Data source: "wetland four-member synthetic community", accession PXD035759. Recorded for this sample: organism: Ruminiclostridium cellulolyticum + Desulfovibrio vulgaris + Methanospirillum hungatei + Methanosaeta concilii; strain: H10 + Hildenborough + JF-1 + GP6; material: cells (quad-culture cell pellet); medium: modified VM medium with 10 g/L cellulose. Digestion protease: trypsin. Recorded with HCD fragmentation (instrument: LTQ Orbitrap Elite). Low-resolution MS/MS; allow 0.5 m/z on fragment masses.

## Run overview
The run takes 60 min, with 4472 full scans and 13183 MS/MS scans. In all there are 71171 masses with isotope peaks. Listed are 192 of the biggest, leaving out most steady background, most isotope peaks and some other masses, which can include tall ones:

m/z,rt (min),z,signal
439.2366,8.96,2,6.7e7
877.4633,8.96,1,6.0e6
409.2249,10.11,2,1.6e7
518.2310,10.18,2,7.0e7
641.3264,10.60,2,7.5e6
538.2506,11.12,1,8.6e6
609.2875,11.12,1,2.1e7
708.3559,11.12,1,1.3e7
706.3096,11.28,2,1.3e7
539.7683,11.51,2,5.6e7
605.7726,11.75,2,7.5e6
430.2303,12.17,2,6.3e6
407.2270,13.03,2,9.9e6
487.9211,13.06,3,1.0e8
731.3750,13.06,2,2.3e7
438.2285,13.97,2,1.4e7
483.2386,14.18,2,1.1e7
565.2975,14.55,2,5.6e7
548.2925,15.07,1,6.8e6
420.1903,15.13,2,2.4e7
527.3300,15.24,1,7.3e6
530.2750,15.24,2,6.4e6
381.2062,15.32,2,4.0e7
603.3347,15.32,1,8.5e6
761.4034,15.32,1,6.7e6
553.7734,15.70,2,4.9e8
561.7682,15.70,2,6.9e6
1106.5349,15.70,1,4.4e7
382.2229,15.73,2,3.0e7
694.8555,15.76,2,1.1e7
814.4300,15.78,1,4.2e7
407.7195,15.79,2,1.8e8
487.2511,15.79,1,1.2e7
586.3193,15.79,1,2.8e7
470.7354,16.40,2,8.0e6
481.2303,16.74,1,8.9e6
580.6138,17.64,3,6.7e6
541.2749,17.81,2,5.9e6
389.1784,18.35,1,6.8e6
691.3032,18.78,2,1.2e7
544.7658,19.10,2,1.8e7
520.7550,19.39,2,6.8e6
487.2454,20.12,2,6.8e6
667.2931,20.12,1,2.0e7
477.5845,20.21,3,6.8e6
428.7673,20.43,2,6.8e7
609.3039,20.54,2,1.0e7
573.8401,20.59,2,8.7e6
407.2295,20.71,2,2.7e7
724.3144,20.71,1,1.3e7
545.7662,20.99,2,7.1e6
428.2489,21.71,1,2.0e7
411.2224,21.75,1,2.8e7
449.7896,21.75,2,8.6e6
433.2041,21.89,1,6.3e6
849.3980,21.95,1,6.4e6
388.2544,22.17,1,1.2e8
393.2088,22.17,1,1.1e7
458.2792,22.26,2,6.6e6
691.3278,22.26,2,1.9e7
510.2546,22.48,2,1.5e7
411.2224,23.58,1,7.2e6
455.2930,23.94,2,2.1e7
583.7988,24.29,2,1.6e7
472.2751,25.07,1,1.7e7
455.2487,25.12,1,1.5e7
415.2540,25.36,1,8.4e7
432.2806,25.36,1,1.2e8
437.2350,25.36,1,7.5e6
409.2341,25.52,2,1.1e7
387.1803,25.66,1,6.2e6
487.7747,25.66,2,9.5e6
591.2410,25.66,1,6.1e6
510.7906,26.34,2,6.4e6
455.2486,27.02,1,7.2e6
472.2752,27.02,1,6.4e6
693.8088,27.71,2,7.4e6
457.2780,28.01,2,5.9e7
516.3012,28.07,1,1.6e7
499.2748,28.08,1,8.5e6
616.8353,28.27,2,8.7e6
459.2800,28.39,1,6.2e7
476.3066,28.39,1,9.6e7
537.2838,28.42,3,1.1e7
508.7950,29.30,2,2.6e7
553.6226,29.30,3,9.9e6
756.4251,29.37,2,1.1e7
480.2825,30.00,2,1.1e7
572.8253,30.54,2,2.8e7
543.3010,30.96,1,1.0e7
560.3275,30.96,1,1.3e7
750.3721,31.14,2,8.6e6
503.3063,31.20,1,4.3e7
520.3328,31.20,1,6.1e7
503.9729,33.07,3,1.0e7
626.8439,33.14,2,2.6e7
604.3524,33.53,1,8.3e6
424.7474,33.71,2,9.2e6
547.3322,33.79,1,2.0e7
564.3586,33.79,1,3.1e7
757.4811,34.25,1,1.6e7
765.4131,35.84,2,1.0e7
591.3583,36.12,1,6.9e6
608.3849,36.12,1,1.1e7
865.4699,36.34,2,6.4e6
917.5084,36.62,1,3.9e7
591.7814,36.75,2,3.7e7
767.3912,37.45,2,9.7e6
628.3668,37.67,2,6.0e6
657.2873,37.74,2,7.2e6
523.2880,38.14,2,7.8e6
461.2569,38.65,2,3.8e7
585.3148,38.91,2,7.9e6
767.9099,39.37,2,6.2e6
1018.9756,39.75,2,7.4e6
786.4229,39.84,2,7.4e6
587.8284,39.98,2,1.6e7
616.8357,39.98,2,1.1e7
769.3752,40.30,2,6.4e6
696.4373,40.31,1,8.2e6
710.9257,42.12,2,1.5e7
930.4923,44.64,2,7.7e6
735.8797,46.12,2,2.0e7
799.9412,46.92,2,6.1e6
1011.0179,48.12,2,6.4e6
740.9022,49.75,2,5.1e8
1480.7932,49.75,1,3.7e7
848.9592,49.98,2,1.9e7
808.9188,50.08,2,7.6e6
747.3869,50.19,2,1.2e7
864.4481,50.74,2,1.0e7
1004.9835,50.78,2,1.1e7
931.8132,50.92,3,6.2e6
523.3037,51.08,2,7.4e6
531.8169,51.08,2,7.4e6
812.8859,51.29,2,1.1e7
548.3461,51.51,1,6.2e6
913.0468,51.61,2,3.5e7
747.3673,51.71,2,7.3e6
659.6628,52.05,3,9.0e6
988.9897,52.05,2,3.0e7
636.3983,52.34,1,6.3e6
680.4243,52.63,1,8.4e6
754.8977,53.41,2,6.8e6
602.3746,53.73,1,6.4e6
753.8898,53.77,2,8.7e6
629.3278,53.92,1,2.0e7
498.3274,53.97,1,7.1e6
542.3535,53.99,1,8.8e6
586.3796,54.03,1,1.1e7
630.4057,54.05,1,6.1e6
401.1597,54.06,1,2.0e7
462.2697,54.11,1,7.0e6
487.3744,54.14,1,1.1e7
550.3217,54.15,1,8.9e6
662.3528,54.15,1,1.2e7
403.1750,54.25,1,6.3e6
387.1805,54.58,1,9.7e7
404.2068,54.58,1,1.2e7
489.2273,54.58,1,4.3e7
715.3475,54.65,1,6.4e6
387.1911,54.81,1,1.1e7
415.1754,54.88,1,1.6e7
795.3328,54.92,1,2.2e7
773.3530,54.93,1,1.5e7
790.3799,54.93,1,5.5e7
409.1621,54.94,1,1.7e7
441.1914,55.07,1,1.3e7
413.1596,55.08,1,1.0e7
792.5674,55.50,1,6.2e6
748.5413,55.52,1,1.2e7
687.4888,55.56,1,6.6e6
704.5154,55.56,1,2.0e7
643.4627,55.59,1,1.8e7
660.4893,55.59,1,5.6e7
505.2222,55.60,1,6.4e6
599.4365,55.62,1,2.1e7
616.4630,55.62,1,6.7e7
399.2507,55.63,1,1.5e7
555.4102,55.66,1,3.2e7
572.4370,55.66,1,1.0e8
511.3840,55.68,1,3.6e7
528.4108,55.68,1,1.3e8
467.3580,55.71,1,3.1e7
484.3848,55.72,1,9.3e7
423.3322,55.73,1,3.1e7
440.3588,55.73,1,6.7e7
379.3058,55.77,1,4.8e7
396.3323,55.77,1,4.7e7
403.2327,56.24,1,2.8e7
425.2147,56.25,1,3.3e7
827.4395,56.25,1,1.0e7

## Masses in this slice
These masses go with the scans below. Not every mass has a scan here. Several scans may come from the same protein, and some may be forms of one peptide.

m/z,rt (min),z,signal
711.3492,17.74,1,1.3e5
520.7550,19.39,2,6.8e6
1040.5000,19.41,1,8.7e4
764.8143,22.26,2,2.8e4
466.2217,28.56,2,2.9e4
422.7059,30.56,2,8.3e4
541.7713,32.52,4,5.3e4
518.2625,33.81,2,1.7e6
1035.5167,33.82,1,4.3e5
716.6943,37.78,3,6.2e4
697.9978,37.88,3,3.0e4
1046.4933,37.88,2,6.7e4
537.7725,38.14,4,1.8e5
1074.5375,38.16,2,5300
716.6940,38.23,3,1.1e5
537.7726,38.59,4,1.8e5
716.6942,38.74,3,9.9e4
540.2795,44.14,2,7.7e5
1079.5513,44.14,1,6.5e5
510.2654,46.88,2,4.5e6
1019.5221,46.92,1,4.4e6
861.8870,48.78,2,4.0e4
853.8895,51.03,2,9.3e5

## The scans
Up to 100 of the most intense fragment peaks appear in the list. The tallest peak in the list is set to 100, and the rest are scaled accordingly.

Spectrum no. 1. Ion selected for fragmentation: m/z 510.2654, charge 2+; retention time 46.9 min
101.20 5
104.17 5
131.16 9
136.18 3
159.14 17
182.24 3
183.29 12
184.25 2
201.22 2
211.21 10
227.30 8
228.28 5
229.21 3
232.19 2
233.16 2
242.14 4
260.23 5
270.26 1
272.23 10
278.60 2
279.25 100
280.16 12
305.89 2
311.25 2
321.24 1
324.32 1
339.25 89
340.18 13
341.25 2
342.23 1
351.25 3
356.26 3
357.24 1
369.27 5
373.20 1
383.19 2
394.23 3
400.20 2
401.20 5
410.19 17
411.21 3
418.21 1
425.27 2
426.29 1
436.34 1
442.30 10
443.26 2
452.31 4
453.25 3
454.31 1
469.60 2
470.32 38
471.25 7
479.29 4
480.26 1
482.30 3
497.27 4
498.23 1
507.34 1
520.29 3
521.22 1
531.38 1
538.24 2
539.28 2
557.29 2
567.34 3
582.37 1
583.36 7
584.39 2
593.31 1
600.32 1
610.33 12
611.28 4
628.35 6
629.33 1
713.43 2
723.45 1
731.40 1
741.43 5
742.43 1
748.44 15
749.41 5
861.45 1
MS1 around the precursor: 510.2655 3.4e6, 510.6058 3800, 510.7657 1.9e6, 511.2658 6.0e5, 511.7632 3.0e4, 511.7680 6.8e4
Peak assignments: 104.17 is M immonium, 131.16 is a2, 136.18 is Y immonium, 159.14 is b2, 182.24 is y1, 272.23 is b3, 279.25 is y2, 351.25 is b4-H2O, 369.27 is b4, 410.19 is y3, 411.21 is y3 13C, 482.30 is b5, 520.29 is y4-H2O, 538.24 is y4, 610.33 is b6, 611.28 is b6 13C, 741.43 is b7, 742.43 is b7 13C, 748.44 is y6, 749.41 is y6 13C
Match: SAIPIQMPY (99%)

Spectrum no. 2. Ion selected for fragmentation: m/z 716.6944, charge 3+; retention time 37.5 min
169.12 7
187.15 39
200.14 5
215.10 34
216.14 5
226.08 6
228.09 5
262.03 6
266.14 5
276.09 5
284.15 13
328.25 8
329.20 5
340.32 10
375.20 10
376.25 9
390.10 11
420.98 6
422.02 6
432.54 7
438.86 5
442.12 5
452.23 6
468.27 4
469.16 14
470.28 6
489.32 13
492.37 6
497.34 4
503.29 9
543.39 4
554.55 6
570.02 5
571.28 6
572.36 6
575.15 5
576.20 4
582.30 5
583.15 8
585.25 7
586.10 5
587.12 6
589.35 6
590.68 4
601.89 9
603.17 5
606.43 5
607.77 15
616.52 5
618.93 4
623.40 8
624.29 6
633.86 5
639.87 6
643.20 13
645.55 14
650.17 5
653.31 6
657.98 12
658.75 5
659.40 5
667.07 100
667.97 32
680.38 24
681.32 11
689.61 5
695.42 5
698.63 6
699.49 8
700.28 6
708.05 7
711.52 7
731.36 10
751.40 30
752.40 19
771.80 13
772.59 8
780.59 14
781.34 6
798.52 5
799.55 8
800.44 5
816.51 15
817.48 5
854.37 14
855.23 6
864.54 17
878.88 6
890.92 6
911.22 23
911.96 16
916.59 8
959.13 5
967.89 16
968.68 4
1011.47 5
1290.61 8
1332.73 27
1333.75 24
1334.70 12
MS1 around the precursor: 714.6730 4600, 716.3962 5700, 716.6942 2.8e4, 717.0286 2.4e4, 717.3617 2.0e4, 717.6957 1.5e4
Peak assignments: 187.15 is a2, 215.10 is b2, 284.15 is y2, 328.25 is b3, 492.37 is y4, 497.34 is y9^2, 572.36 is b5-NH3, 589.35 is b5, 607.77 is y17^3, 623.40 is y5, 643.20 is b12^2, 645.55 is y18^3, 657.98 is y13-H2O^2, 667.07 is y13^2, 680.38 is y6, 681.32 is y6 13C, 699.49 is b13^2 or b6-H2O, 751.40 is y7, 752.40 is y7 13C, 780.59 is y15^2, 798.52 is b7-H2O, 816.51 is b7, 817.48 is b7 13C, 854.37 is y16^2, 864.54 is y8, 911.22 is y17^2, 967.89 is y18^2, 1332.73 is y13, 1333.75 is y13 13C
Match: TLLNM[Oxidation]QVPAGNELAGMAHHK (99%)

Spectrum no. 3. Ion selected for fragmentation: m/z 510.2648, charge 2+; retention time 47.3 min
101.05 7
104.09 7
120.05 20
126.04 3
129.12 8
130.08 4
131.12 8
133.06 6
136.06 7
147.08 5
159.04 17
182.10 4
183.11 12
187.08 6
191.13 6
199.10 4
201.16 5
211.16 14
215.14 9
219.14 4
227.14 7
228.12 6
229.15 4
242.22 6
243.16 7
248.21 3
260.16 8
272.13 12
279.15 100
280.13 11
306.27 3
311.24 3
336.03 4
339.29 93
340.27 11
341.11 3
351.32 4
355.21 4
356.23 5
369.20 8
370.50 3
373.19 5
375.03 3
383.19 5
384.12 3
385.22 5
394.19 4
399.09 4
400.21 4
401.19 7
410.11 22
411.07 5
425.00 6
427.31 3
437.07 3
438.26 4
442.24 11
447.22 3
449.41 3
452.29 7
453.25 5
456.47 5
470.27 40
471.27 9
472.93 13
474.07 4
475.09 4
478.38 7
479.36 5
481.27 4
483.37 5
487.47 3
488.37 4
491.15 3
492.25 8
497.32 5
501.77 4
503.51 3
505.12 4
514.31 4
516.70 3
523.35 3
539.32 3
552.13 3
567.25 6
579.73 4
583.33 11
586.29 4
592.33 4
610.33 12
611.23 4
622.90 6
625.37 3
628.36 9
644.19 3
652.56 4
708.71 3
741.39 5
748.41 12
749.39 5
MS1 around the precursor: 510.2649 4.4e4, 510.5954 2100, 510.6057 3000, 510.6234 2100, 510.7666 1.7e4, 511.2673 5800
The same precursor as scan 1 and at about the same time. The peaks in common include that scan's b3, b4, b6, b7, y1, y2, y3 and y6.
Peak assignments: 104.09 is M immonium, 131.12 is a2, 136.06 is Y immonium, 159.04 is b2, 182.10 is y1, 272.13 is b3, 279.15 is y2, 369.20 is b4, 410.11 is y3, 411.07 is y3 13C, 592.33 is b6-H2O, 610.33 is b6, 611.23 is b6 13C, 741.39 is b7, 748.41 is y6, 749.39 is y6 13C
Match: SAIPIQMPY (95%)

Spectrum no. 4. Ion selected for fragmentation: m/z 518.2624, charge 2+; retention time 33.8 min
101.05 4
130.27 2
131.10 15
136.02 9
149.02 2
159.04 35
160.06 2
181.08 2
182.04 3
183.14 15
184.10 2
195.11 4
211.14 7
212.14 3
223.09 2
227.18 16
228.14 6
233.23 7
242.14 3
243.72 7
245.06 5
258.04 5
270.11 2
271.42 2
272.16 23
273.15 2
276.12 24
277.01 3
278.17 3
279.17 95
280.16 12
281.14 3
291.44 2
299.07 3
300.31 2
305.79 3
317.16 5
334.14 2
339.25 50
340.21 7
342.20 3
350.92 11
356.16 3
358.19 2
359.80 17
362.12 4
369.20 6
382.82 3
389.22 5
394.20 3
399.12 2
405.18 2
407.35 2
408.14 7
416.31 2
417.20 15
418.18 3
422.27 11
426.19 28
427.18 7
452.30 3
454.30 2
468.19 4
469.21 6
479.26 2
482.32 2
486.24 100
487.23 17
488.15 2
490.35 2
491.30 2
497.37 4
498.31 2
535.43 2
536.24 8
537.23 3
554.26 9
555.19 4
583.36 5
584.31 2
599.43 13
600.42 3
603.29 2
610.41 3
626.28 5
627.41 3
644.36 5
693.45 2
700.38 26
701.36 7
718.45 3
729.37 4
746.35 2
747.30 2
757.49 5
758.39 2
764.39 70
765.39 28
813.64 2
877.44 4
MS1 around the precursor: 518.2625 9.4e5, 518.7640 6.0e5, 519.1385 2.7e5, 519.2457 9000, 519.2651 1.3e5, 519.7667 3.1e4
Compared with scan 1, this peptide measures about 15.99 Da heavier. Recurring here: scan 1's b2, b3, b4, b5, b6, y1 and y2. Moved by the same mass: scan 1's b7 to 757.49, y3 to 426.19, y4 to 554.26, y6 to 764.39.
Peak assignments: 131.10 is a2, 136.02 is Y immonium, 159.04 is b2, 182.04 is y1, 272.16 is b3, 279.17 is y2, 369.20 is b4, 408.14 is y3-H2O, 426.19 is y3, 427.18 is y3 13C, 482.32 is b5, 536.24 is y4-H2O, 554.26 is y4, 555.19 is y4 13C, 610.41 is b6, 729.37 is a7, 757.49 is b7, 758.39 is b7 13C, 764.39 is y6, 765.39 is y6 13C, 877.44 is y7
Match: SAIPIQM[Oxidation]PY (99%)

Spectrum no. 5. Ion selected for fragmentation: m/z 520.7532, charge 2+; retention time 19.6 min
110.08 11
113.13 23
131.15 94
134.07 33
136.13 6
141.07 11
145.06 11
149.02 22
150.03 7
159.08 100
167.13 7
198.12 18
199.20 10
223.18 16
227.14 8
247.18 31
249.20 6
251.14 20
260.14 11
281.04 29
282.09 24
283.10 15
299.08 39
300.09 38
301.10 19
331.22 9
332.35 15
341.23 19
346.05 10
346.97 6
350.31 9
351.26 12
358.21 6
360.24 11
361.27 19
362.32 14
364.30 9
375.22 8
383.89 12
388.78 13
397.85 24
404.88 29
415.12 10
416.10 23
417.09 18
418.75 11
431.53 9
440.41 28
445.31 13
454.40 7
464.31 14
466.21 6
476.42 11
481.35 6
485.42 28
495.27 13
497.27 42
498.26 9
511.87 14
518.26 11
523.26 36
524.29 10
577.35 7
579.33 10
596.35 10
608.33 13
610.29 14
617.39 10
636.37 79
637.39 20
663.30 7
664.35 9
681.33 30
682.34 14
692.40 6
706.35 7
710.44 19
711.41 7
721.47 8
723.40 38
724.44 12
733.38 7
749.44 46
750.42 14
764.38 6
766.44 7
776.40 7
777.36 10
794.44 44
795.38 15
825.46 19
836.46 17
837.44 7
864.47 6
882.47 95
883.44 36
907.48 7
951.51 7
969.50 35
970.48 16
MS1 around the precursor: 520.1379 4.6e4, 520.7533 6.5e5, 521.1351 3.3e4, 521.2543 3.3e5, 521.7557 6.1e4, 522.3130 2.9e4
Peak assignments: 110.08 is H immonium, 131.15 is a2, 134.07 is y1, 141.07 is b2-H2O, 159.08 is b2, 198.12 is b3-H2O, 247.18 is y2, 299.08 is y5^2, 331.22 is b4, 360.24 is y3, 454.40 is b9^2, 485.42 is y9^2, 497.27 is y4, 498.26 is y4 13C, 511.87 is precursor-H2O^2, 596.35 is y5, 663.30 is b7-H2O, 681.33 is b7, 682.34 is b7 13C, 692.40 is y6-H2O, 710.44 is y6, 711.41 is y6 13C, 766.44 is a8, 776.40 is b8-H2O, 777.36 is b8-NH3, 794.44 is b8, 795.38 is b8 13C, 825.46 is y7, 864.47 is y8-H2O, 882.47 is y8, 883.44 is y8 13C, 907.48 is b9, 951.51 is y9-H2O, 969.50 is y9, 970.48 is y9 13C
Match: ASGDNVHIID (99%)

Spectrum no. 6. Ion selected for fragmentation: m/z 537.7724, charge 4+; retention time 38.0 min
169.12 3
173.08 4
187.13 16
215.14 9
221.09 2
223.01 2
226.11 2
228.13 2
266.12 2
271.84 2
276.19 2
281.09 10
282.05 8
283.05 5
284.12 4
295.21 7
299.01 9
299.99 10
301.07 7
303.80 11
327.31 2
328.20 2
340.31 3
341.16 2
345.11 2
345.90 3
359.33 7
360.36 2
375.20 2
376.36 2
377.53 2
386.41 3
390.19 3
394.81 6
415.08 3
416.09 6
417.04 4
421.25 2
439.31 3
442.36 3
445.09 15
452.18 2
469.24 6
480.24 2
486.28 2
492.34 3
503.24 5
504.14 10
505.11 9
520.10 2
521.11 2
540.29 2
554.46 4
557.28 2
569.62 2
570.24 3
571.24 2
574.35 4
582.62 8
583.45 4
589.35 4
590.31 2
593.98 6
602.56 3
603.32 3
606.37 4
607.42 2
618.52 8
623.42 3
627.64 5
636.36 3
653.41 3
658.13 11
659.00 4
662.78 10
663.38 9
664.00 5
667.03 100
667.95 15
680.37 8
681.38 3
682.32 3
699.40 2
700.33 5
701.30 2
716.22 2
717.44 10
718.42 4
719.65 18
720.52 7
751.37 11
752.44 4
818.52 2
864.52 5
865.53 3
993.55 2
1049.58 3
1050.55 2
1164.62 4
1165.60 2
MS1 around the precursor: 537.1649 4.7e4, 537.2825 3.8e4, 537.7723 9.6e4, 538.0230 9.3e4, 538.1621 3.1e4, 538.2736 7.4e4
The same neutral mass as scan 2, in a different charge state. Shared peaks include scan 2's b2, b3, b5, y4, y5, y6, y7 and y13^2.
Peak assignments: 187.13 is a2, 215.14 is b2, 328.20 is b3, 421.25 is y3, 442.36 is b4, 445.09 is y13^3, 492.34 is y4, 554.46 is y10^2, 589.35 is b5, 590.31 is b5 13C, 618.52 is y12^2, 623.42 is y5, 663.38 is y6-NH3, 667.03 is y13^2, 680.37 is y6, 681.38 is y6 13C, 717.44 is b6, 718.42 is b6 13C, 751.37 is y7, 752.44 is y7 13C, 993.55 is y9, 1164.62 is y11, 1165.60 is y11 13C
Match: TLLNM[Oxidation]QVPAGNELAGMAHHK (99%)

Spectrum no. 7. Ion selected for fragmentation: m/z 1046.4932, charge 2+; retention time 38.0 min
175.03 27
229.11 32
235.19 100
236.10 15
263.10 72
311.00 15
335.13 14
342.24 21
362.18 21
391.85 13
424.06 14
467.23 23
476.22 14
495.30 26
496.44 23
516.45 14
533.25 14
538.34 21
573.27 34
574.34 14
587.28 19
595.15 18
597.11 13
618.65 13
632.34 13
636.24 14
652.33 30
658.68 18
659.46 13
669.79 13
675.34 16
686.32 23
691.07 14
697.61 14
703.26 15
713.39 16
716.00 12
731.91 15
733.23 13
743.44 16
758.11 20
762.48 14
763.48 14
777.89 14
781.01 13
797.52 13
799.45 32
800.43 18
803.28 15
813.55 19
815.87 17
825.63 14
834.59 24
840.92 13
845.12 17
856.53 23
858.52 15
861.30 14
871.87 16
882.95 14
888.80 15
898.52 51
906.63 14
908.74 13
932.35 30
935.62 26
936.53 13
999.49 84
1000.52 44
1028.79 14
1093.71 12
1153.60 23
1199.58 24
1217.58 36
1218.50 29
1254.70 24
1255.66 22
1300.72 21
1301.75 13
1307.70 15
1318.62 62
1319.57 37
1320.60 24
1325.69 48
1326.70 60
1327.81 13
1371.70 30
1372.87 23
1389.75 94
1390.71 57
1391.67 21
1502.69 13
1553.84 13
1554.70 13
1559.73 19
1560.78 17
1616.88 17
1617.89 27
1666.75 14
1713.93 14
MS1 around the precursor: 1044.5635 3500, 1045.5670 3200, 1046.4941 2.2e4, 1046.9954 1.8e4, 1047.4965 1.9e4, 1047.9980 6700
Peak assignments: 175.03 is y1, 235.19 is a2, 263.10 is b2, 362.18 is b3, 467.23 is y3, 476.22 is b4, 533.25 is b5, 538.34 is y4, 573.27 is b6-NH3, 574.34 is b6-NH3 13C, 652.33 is y5, 675.34 is a7, 686.32 is b7-NH3, 703.26 is b7, 799.45 is y6, 800.43 is y6 13C, 858.52 is b9-NH3, 898.52 is y7, 999.49 is y8, 1000.52 is y8 13C, 1093.71 is b10, 1199.58 is y9-H2O, 1217.58 is y9, 1218.50 is y9 13C, 1318.62 is y10, 1319.57 is y10 13C, 1389.75 is y11, 1390.71 is y11 13C, 1502.69 is y12, 1559.73 is y13, 1560.78 is y13 13C, 1616.88 is y14
Match: YVVNGGIATW[Dioxidation]TVM[Oxidation]NAYER (90%)

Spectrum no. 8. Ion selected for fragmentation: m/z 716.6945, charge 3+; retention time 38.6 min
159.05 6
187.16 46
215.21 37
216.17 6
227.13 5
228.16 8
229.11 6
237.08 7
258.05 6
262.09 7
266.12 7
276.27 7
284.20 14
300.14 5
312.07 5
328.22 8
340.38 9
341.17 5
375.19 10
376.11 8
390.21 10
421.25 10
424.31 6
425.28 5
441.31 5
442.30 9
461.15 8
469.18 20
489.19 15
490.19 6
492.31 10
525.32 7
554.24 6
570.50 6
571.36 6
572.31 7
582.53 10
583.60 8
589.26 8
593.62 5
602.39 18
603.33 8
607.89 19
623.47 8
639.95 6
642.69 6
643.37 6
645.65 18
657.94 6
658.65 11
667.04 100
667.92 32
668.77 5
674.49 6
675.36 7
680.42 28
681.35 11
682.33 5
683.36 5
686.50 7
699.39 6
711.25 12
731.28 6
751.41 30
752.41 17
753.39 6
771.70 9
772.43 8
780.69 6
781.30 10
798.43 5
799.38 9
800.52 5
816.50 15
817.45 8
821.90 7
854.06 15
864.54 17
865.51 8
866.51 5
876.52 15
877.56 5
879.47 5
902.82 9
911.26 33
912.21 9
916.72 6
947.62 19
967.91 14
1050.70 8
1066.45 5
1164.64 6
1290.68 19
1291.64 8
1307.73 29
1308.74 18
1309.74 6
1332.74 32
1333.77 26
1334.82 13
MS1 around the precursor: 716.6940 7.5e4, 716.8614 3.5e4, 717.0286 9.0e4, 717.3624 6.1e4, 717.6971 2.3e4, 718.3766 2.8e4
Same precursor as scan 2. The peaks in common include that scan's y13, y13^2, y15^2, y16^2, y17^2, y17^3, y18^2 and y18^3.
Peak assignments: 187.16 is a2, 215.21 is b2, 284.20 is y2, 328.22 is b3, 421.25 is y3, 424.31 is b4-H2O, 442.30 is b4, 492.31 is y4, 554.24 is y10^2, 571.36 is b5-H2O, 572.31 is b5-NH3, 589.26 is b5, 607.89 is y17^3, 623.47 is y5, 645.65 is y18^3, 667.04 is y13^2, 680.42 is y6, 681.35 is y6 13C, 751.41 is y7, 752.41 is y7 13C, 780.69 is y15^2, 799.38 is b7-NH3, 800.52 is b7-NH3 13C, 816.50 is b7, 817.45 is b7 13C, 854.06 is y16^2, 864.54 is y8, 865.51 is y8 13C, 911.26 is y17^2, 967.91 is y18^2, 1164.64 is y11, 1332.74 is y13, 1333.77 is y13 13C
Match: TLLNM[Oxidation]QVPAGNELAGMAHHK (99%)

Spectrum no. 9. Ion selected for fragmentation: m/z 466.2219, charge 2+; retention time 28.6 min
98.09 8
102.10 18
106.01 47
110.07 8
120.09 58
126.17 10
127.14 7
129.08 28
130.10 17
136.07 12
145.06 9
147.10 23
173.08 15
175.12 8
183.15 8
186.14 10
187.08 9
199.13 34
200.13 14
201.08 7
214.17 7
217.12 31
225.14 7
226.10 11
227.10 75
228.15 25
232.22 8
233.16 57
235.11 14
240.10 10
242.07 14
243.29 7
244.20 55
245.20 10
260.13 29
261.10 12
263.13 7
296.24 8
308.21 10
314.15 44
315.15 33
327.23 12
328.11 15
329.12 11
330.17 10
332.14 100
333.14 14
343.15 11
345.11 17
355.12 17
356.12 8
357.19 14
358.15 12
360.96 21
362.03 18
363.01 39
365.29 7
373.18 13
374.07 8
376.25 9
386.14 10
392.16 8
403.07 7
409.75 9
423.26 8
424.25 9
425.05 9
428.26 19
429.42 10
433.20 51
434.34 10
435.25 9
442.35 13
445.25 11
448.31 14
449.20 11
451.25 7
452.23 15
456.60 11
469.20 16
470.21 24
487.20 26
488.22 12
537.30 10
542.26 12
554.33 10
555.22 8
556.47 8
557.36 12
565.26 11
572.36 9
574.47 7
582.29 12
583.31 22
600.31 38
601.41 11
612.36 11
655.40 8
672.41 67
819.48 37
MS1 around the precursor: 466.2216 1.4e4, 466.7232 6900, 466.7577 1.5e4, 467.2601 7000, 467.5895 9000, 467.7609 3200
Peak assignments: 106.01 is y1, 145.06 is a2, 173.08 is b2, 217.12 is y2-H2O, 232.22 is a3, 235.11 is y2, 242.07 is b3-H2O, 260.13 is b3, 314.15 is y3-H2O, 332.14 is y3, 373.18 is b4, 445.25 is y4, 469.20 is b5-H2O, 470.21 is b5-NH3, 487.20 is b5, 542.26 is y5-NH3, 582.29 is b6-H2O, 583.31 is b6-NH3, 600.31 is b6, 601.41 is b6 13C, 672.41 is y6
Match: DGSLNIPES (99%)

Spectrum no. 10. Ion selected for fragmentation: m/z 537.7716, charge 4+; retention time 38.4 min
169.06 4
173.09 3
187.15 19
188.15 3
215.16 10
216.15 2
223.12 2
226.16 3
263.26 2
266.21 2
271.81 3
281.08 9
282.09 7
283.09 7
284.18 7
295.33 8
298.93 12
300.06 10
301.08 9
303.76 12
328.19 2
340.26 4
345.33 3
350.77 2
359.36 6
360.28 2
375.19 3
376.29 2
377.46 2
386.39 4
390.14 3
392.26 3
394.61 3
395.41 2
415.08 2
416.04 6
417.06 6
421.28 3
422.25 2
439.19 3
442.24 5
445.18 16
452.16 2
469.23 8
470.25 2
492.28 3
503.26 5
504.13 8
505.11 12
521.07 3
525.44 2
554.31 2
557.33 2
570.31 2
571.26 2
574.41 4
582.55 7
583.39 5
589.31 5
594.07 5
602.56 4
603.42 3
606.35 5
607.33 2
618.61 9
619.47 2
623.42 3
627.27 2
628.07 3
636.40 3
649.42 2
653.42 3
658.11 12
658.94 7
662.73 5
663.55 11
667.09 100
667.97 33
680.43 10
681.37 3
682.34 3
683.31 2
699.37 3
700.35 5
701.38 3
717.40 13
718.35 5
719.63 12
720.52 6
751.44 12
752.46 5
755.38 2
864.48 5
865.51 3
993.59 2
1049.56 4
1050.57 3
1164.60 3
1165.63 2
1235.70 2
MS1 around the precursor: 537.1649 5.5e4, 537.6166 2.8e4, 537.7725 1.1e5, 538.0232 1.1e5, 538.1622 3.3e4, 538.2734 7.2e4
The same precursor as scan 6 and at about the same time. Recurring here: scan 6's y6, y7, y9, y10^2, y11, y12^2, y13^2 and y13^3.
Peak assignments: 187.15 is a2, 215.16 is b2, 266.21 is y2-H2O, 284.18 is y2, 295.33 is b5^2, 328.19 is b3, 421.28 is y3, 442.24 is b4, 445.18 is y13^3, 492.28 is y4, 554.31 is y10^2, 589.31 is b5, 606.35 is y5-NH3, 607.33 is y5-NH3 13C, 618.61 is y12^2, 623.42 is y5, 658.11 is y13-H2O^2, 667.09 is y13^2, 680.43 is y6, 681.37 is y6 13C, 700.35 is b6-NH3, 701.38 is b6-NH3 13C, 717.40 is b6, 718.35 is b6 13C, 751.44 is y7, 752.46 is y7 13C, 993.59 is y9, 1164.60 is y11, 1165.63 is y11 13C, 1235.70 is y12
Match: TLLNM[Oxidation]QVPAGNELAGMAHHK (99%)

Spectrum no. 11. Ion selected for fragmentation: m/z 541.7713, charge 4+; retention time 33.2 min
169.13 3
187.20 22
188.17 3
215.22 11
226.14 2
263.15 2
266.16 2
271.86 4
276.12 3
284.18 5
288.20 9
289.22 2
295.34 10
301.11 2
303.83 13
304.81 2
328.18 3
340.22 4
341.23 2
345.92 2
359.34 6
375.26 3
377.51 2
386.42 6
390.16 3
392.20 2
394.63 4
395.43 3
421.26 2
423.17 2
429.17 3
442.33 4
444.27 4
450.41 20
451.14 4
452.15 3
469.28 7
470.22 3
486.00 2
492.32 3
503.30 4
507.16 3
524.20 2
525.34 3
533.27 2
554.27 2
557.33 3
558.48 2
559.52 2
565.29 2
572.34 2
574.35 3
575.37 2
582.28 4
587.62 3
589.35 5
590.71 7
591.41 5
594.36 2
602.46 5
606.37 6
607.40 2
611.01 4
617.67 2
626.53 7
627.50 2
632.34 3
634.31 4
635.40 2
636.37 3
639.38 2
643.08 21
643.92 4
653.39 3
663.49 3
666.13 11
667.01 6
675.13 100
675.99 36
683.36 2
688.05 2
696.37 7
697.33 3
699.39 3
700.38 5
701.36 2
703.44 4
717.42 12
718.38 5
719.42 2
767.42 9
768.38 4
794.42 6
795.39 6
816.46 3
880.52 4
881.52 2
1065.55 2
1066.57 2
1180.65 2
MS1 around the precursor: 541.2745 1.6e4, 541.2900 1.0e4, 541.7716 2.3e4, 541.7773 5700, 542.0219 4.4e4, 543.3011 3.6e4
Against scan 8, the neutral mass is about 15.99 Da heavier. Shared peaks include scan 8's b2, b3, b4, b5, b7, y2, y3 and y4. Moved by the same mass: scan 8's y5 to 639.38, y6 to 696.37, y7 to 767.42, y8 to 880.52, y11 to 1180.65.
Peak assignments: 187.20 is a2, 215.22 is b2, 266.16 is y2-H2O, 284.18 is y2, 295.34 is b5^2, 328.18 is b3, 421.26 is y3, 442.33 is b4, 450.41 is y13^3, 492.32 is y4, 589.35 is b5, 639.38 is y5, 643.08 is b12^2, 666.13 is y13-H2O^2, 675.13 is y13^2, 696.37 is y6, 697.33 is y6 13C, 700.38 is b6-NH3, 701.36 is b6-NH3 13C, 717.42 is b6, 718.38 is b6 13C, 767.42 is y7, 768.38 is y7 13C, 816.46 is b7, 880.52 is y8, 881.52 is y8 13C, 1180.65 is y11
Match: TLLNM[Oxidation]QVPAGNELAGM[Oxidation]AHHK (99%)

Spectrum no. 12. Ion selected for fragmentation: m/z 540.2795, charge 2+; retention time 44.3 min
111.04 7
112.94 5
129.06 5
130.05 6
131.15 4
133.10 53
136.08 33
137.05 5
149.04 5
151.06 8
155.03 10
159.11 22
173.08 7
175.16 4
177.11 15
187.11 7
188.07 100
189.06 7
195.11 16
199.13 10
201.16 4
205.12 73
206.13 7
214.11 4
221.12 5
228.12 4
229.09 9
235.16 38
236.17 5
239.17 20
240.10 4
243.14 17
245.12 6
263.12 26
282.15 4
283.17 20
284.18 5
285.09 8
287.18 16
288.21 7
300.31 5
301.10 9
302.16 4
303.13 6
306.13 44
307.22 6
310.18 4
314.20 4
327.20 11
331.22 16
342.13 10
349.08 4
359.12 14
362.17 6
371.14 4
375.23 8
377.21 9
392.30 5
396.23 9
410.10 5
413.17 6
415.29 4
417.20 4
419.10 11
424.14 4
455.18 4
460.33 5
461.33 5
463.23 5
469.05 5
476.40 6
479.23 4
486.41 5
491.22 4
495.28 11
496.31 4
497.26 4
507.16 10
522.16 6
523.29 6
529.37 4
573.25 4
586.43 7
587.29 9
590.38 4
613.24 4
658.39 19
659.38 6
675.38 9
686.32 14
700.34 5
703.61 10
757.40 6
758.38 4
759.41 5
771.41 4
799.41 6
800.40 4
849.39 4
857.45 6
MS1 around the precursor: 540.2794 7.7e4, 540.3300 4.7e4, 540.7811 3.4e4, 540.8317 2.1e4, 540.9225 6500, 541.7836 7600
Compared with scan 7, this peptide measures about 1012.43 Da lighter. Shared peaks include that scan's b2, b3 and b4. Shifted by that mass: that scan's y9 to 205.12 (y1 here), y10 to 306.13 (y2 here), y11 to 377.21 (y3 here).
Peak assignments: 159.11 is W immonium, 187.11 is y1-H2O, 205.12 is y1, 235.16 is a2, 245.12 is b2-H2O, 263.12 is b2, 306.13 is y2, 359.12 is y3-H2O, 362.17 is b3, 377.21 is y3, 476.40 is b4, 529.37 is y5-H2O, 573.25 is b6-NH3, 590.38 is b6, 686.32 is b7-NH3, 700.34 is y7-H2O, 757.40 is b8-NH3, 799.41 is y8-H2O, 857.45 is b9-H2O
Match: YVVNGGIATW (99%)

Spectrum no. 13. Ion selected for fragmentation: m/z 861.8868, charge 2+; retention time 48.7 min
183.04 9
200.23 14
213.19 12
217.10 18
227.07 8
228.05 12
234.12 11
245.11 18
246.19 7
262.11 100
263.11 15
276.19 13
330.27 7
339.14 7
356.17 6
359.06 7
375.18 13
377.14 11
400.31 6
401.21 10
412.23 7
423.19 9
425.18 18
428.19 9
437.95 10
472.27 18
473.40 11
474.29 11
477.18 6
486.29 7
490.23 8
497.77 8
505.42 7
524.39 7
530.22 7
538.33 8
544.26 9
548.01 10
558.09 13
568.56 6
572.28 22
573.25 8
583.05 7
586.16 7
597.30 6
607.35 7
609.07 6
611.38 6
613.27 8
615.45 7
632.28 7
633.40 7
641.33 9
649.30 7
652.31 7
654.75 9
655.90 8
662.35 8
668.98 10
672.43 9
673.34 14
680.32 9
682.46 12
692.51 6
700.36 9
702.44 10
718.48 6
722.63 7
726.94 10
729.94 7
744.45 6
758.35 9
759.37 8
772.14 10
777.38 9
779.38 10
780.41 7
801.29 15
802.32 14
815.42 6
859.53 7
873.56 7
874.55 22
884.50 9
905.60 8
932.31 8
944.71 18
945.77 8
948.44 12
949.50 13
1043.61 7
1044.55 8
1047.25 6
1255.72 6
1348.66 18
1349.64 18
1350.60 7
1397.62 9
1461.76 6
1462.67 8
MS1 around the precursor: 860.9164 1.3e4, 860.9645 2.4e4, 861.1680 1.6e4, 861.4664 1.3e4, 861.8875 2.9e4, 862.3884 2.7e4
Peak assignments: 234.12 is a2, 245.11 is b2-NH3, 262.11 is b2, 375.18 is b3, 425.18 is y3, 530.22 is b5-NH3, 572.28 is y4, 573.25 is y4 13C, 662.35 is b6, 700.36 is y5, 758.35 is b7-NH3, 801.29 is y6, 948.44 is y7, 1043.61 is y8-H2O, 1044.55 is y8-NH3, 1348.66 is y11, 1349.64 is y11 13C, 1461.76 is y12
Match: FNIGDDLFTQM[Oxidation]KYD (99%)

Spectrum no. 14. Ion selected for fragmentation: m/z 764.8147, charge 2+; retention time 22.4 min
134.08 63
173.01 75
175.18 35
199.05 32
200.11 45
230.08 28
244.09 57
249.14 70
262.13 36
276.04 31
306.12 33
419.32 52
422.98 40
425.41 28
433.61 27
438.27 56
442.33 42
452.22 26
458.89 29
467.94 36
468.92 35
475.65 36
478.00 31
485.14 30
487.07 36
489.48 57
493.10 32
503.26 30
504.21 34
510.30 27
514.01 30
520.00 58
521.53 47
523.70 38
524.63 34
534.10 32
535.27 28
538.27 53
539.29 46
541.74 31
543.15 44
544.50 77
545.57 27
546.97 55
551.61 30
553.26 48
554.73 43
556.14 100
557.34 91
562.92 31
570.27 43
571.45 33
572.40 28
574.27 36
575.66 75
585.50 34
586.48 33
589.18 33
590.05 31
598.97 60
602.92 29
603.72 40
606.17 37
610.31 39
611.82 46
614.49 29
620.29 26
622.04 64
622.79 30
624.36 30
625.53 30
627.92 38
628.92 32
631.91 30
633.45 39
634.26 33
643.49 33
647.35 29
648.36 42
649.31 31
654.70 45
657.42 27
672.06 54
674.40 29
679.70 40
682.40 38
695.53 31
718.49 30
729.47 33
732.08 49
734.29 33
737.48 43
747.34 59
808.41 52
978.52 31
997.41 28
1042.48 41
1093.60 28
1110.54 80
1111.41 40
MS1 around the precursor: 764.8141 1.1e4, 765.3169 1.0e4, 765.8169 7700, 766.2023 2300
Peak assignments: 134.08 is y1, 244.09 is b3, 249.14 is y2, 306.12 is y3, 419.32 is y4, 425.41 is b8^2, 574.27 is b6, 643.49 is y11^2, 729.47 is y13^2, 808.41 is y7, 1042.48 is y9, 1110.54 is b10, 1111.41 is b10 13C
Match: AGDNESM[Oxidation]KFNIGDD (99%)

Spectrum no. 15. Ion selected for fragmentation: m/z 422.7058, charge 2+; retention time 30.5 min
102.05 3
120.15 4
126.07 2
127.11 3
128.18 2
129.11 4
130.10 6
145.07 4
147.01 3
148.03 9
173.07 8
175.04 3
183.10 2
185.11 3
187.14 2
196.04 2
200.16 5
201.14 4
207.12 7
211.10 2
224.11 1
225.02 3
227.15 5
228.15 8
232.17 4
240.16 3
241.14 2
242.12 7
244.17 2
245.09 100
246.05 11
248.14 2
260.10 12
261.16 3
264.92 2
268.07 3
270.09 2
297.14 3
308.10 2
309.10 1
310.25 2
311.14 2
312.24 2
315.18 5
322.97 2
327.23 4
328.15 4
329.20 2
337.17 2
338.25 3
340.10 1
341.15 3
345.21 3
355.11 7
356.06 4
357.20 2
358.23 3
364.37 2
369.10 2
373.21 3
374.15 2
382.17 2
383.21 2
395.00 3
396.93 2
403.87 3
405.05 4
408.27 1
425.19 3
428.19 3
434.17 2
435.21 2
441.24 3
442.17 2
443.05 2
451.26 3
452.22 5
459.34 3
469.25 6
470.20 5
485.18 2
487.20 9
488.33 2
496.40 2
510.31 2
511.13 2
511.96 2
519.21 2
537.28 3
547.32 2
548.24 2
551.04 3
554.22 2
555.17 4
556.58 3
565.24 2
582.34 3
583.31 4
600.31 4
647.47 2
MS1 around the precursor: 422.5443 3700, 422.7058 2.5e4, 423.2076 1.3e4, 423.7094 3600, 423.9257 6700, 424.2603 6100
Against scan 9, this peptide measures about 87.03 Da lighter. Shared peaks include that scan's b2, b3, b4, b5 and b6. Moved by the same mass: scan 9's y2 to 148.03 (y1 here), y3 to 245.09 (y2 here), y4 to 358.23 (y3 here).
Peak assignments: 145.07 is a2, 148.03 is y1, 173.07 is b2, 227.15 is y2-H2O, 232.17 is a3, 242.12 is b3-H2O, 245.09 is y2, 260.10 is b3, 355.11 is b4-H2O, 358.23 is y3, 373.21 is b4, 469.25 is b5-H2O, 487.20 is b5, 488.33 is b5 13C, 583.31 is b6-NH3, 600.31 is b6
Match: DGSLNIPE (99%)

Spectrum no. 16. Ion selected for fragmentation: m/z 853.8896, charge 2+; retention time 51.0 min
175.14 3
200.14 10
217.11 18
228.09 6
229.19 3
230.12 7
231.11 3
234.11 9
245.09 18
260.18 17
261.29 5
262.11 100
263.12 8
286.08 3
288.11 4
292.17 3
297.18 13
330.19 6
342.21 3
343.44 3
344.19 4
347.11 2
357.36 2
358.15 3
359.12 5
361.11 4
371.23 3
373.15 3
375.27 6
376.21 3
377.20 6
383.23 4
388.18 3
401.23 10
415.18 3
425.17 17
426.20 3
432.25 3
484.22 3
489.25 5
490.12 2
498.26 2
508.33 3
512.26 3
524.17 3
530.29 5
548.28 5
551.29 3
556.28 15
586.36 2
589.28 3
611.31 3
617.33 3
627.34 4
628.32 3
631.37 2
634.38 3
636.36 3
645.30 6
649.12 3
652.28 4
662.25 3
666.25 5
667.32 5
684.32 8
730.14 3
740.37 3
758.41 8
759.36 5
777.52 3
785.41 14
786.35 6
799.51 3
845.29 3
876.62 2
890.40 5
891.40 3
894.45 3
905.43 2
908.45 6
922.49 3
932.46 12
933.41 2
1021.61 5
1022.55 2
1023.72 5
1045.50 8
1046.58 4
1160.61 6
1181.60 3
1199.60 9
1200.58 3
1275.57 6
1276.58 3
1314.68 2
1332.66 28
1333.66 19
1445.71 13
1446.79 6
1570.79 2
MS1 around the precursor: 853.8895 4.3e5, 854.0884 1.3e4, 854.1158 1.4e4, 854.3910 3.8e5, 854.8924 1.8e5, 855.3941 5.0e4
Relative to scan 13, this peptide measures about 15.99 Da lighter. Shared peaks include scan 13's b2, b3, b6 and y3. Moved by the same mass: that scan's y4 to 556.28, y5 to 684.32, y6 to 785.41, y7 to 932.46, y11 to 1332.66.
Peak assignments: 234.11 is a2, 245.09 is b2-NH3, 262.11 is b2, 297.18 is y2, 358.15 is b3-NH3, 375.27 is b3, 415.18 is b4-NH3, 425.17 is y3, 426.20 is y3 13C, 432.25 is b4, 530.29 is b5-NH3, 556.28 is y4, 634.38 is a6, 645.30 is b6-NH3, 662.25 is b6, 684.32 is y5, 758.41 is b7-NH3, 759.36 is b7-NH3 13C, 785.41 is y6, 786.35 is y6 13C, 894.45 is a8, 905.43 is b8-NH3, 922.49 is b8, 932.46 is y7, 933.41 is y7 13C, 1045.50 is y8, 1046.58 is y8 13C, 1160.61 is y9, 1275.57 is y10, 1276.58 is y10 13C, 1314.68 is y11-H2O, 1332.66 is y11, 1333.66 is y11 13C, 1445.71 is y12, 1446.79 is y12 13C
Match: FNIGDDLFTQMKYD (99%)

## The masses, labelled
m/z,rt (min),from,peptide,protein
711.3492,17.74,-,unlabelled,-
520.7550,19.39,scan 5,ASGDNVHIID,Glucanase (B8I7V4)
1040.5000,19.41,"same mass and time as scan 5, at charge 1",ASGDNVHIID,Glucanase (B8I7V4)
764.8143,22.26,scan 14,AGDNESM[Oxidation]KFNIGDD,Glucanase (B8I7V4)
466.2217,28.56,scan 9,DGSLNIPES,Glucanase (B8I7V4)
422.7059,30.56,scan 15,DGSLNIPE,Glucanase (B8I7V4)
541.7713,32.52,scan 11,TLLNM[Oxidation]QVPAGNELAGM[Oxidation]AHHK,Glucanase (B8I7V4)
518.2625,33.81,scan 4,SAIPIQM[Oxidation]PY,Glucanase (B8I7V4)
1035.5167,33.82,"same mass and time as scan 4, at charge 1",SAIPIQM[Oxidation]PY,Glucanase (B8I7V4)
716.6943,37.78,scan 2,TLLNM[Oxidation]QVPAGNELAGMAHHK,Glucanase (B8I7V4)
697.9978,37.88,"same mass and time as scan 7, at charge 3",YVVNGGIATW[Dioxidation]TVM[Oxidation]NAYER,Glucanase (B8I7V4)
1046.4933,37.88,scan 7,YVVNGGIATW[Dioxidation]TVM[Oxidation]NAYER,Glucanase (B8I7V4)
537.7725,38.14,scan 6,TLLNM[Oxidation]QVPAGNELAGMAHHK,Glucanase (B8I7V4)
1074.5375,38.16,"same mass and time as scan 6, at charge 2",TLLNM[Oxidation]QVPAGNELAGMAHHK,Glucanase (B8I7V4)
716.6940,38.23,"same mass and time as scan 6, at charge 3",TLLNM[Oxidation]QVPAGNELAGMAHHK,Glucanase (B8I7V4)
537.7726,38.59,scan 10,TLLNM[Oxidation]QVPAGNELAGMAHHK,Glucanase (B8I7V4)
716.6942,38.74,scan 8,TLLNM[Oxidation]QVPAGNELAGMAHHK,Glucanase (B8I7V4)
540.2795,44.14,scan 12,YVVNGGIATW,Glucanase (B8I7V4)
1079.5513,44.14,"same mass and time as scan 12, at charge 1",YVVNGGIATW,Glucanase (B8I7V4)
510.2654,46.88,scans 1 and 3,SAIPIQMPY,Glucanase (B8I7V4)
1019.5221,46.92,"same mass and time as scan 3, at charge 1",SAIPIQMPY,Glucanase (B8I7V4)
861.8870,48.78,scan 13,FNIGDDLFTQM[Oxidation]KYD,Glucanase (B8I7V4)
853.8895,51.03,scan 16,FNIGDDLFTQMKYD,Glucanase (B8I7V4)

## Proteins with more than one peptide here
- Scans 1, 2, 3, 4, 5, 6, 7, 8, 9, 10, 11, 12, 13, 14, 15 and 16: 9 peptides of Glucanase (Ccel_0732, B8I7V4). These scans cover residues 266-275, 297-318, 328-336, 382-399, 414-422 and 439-458 of its 885 residues.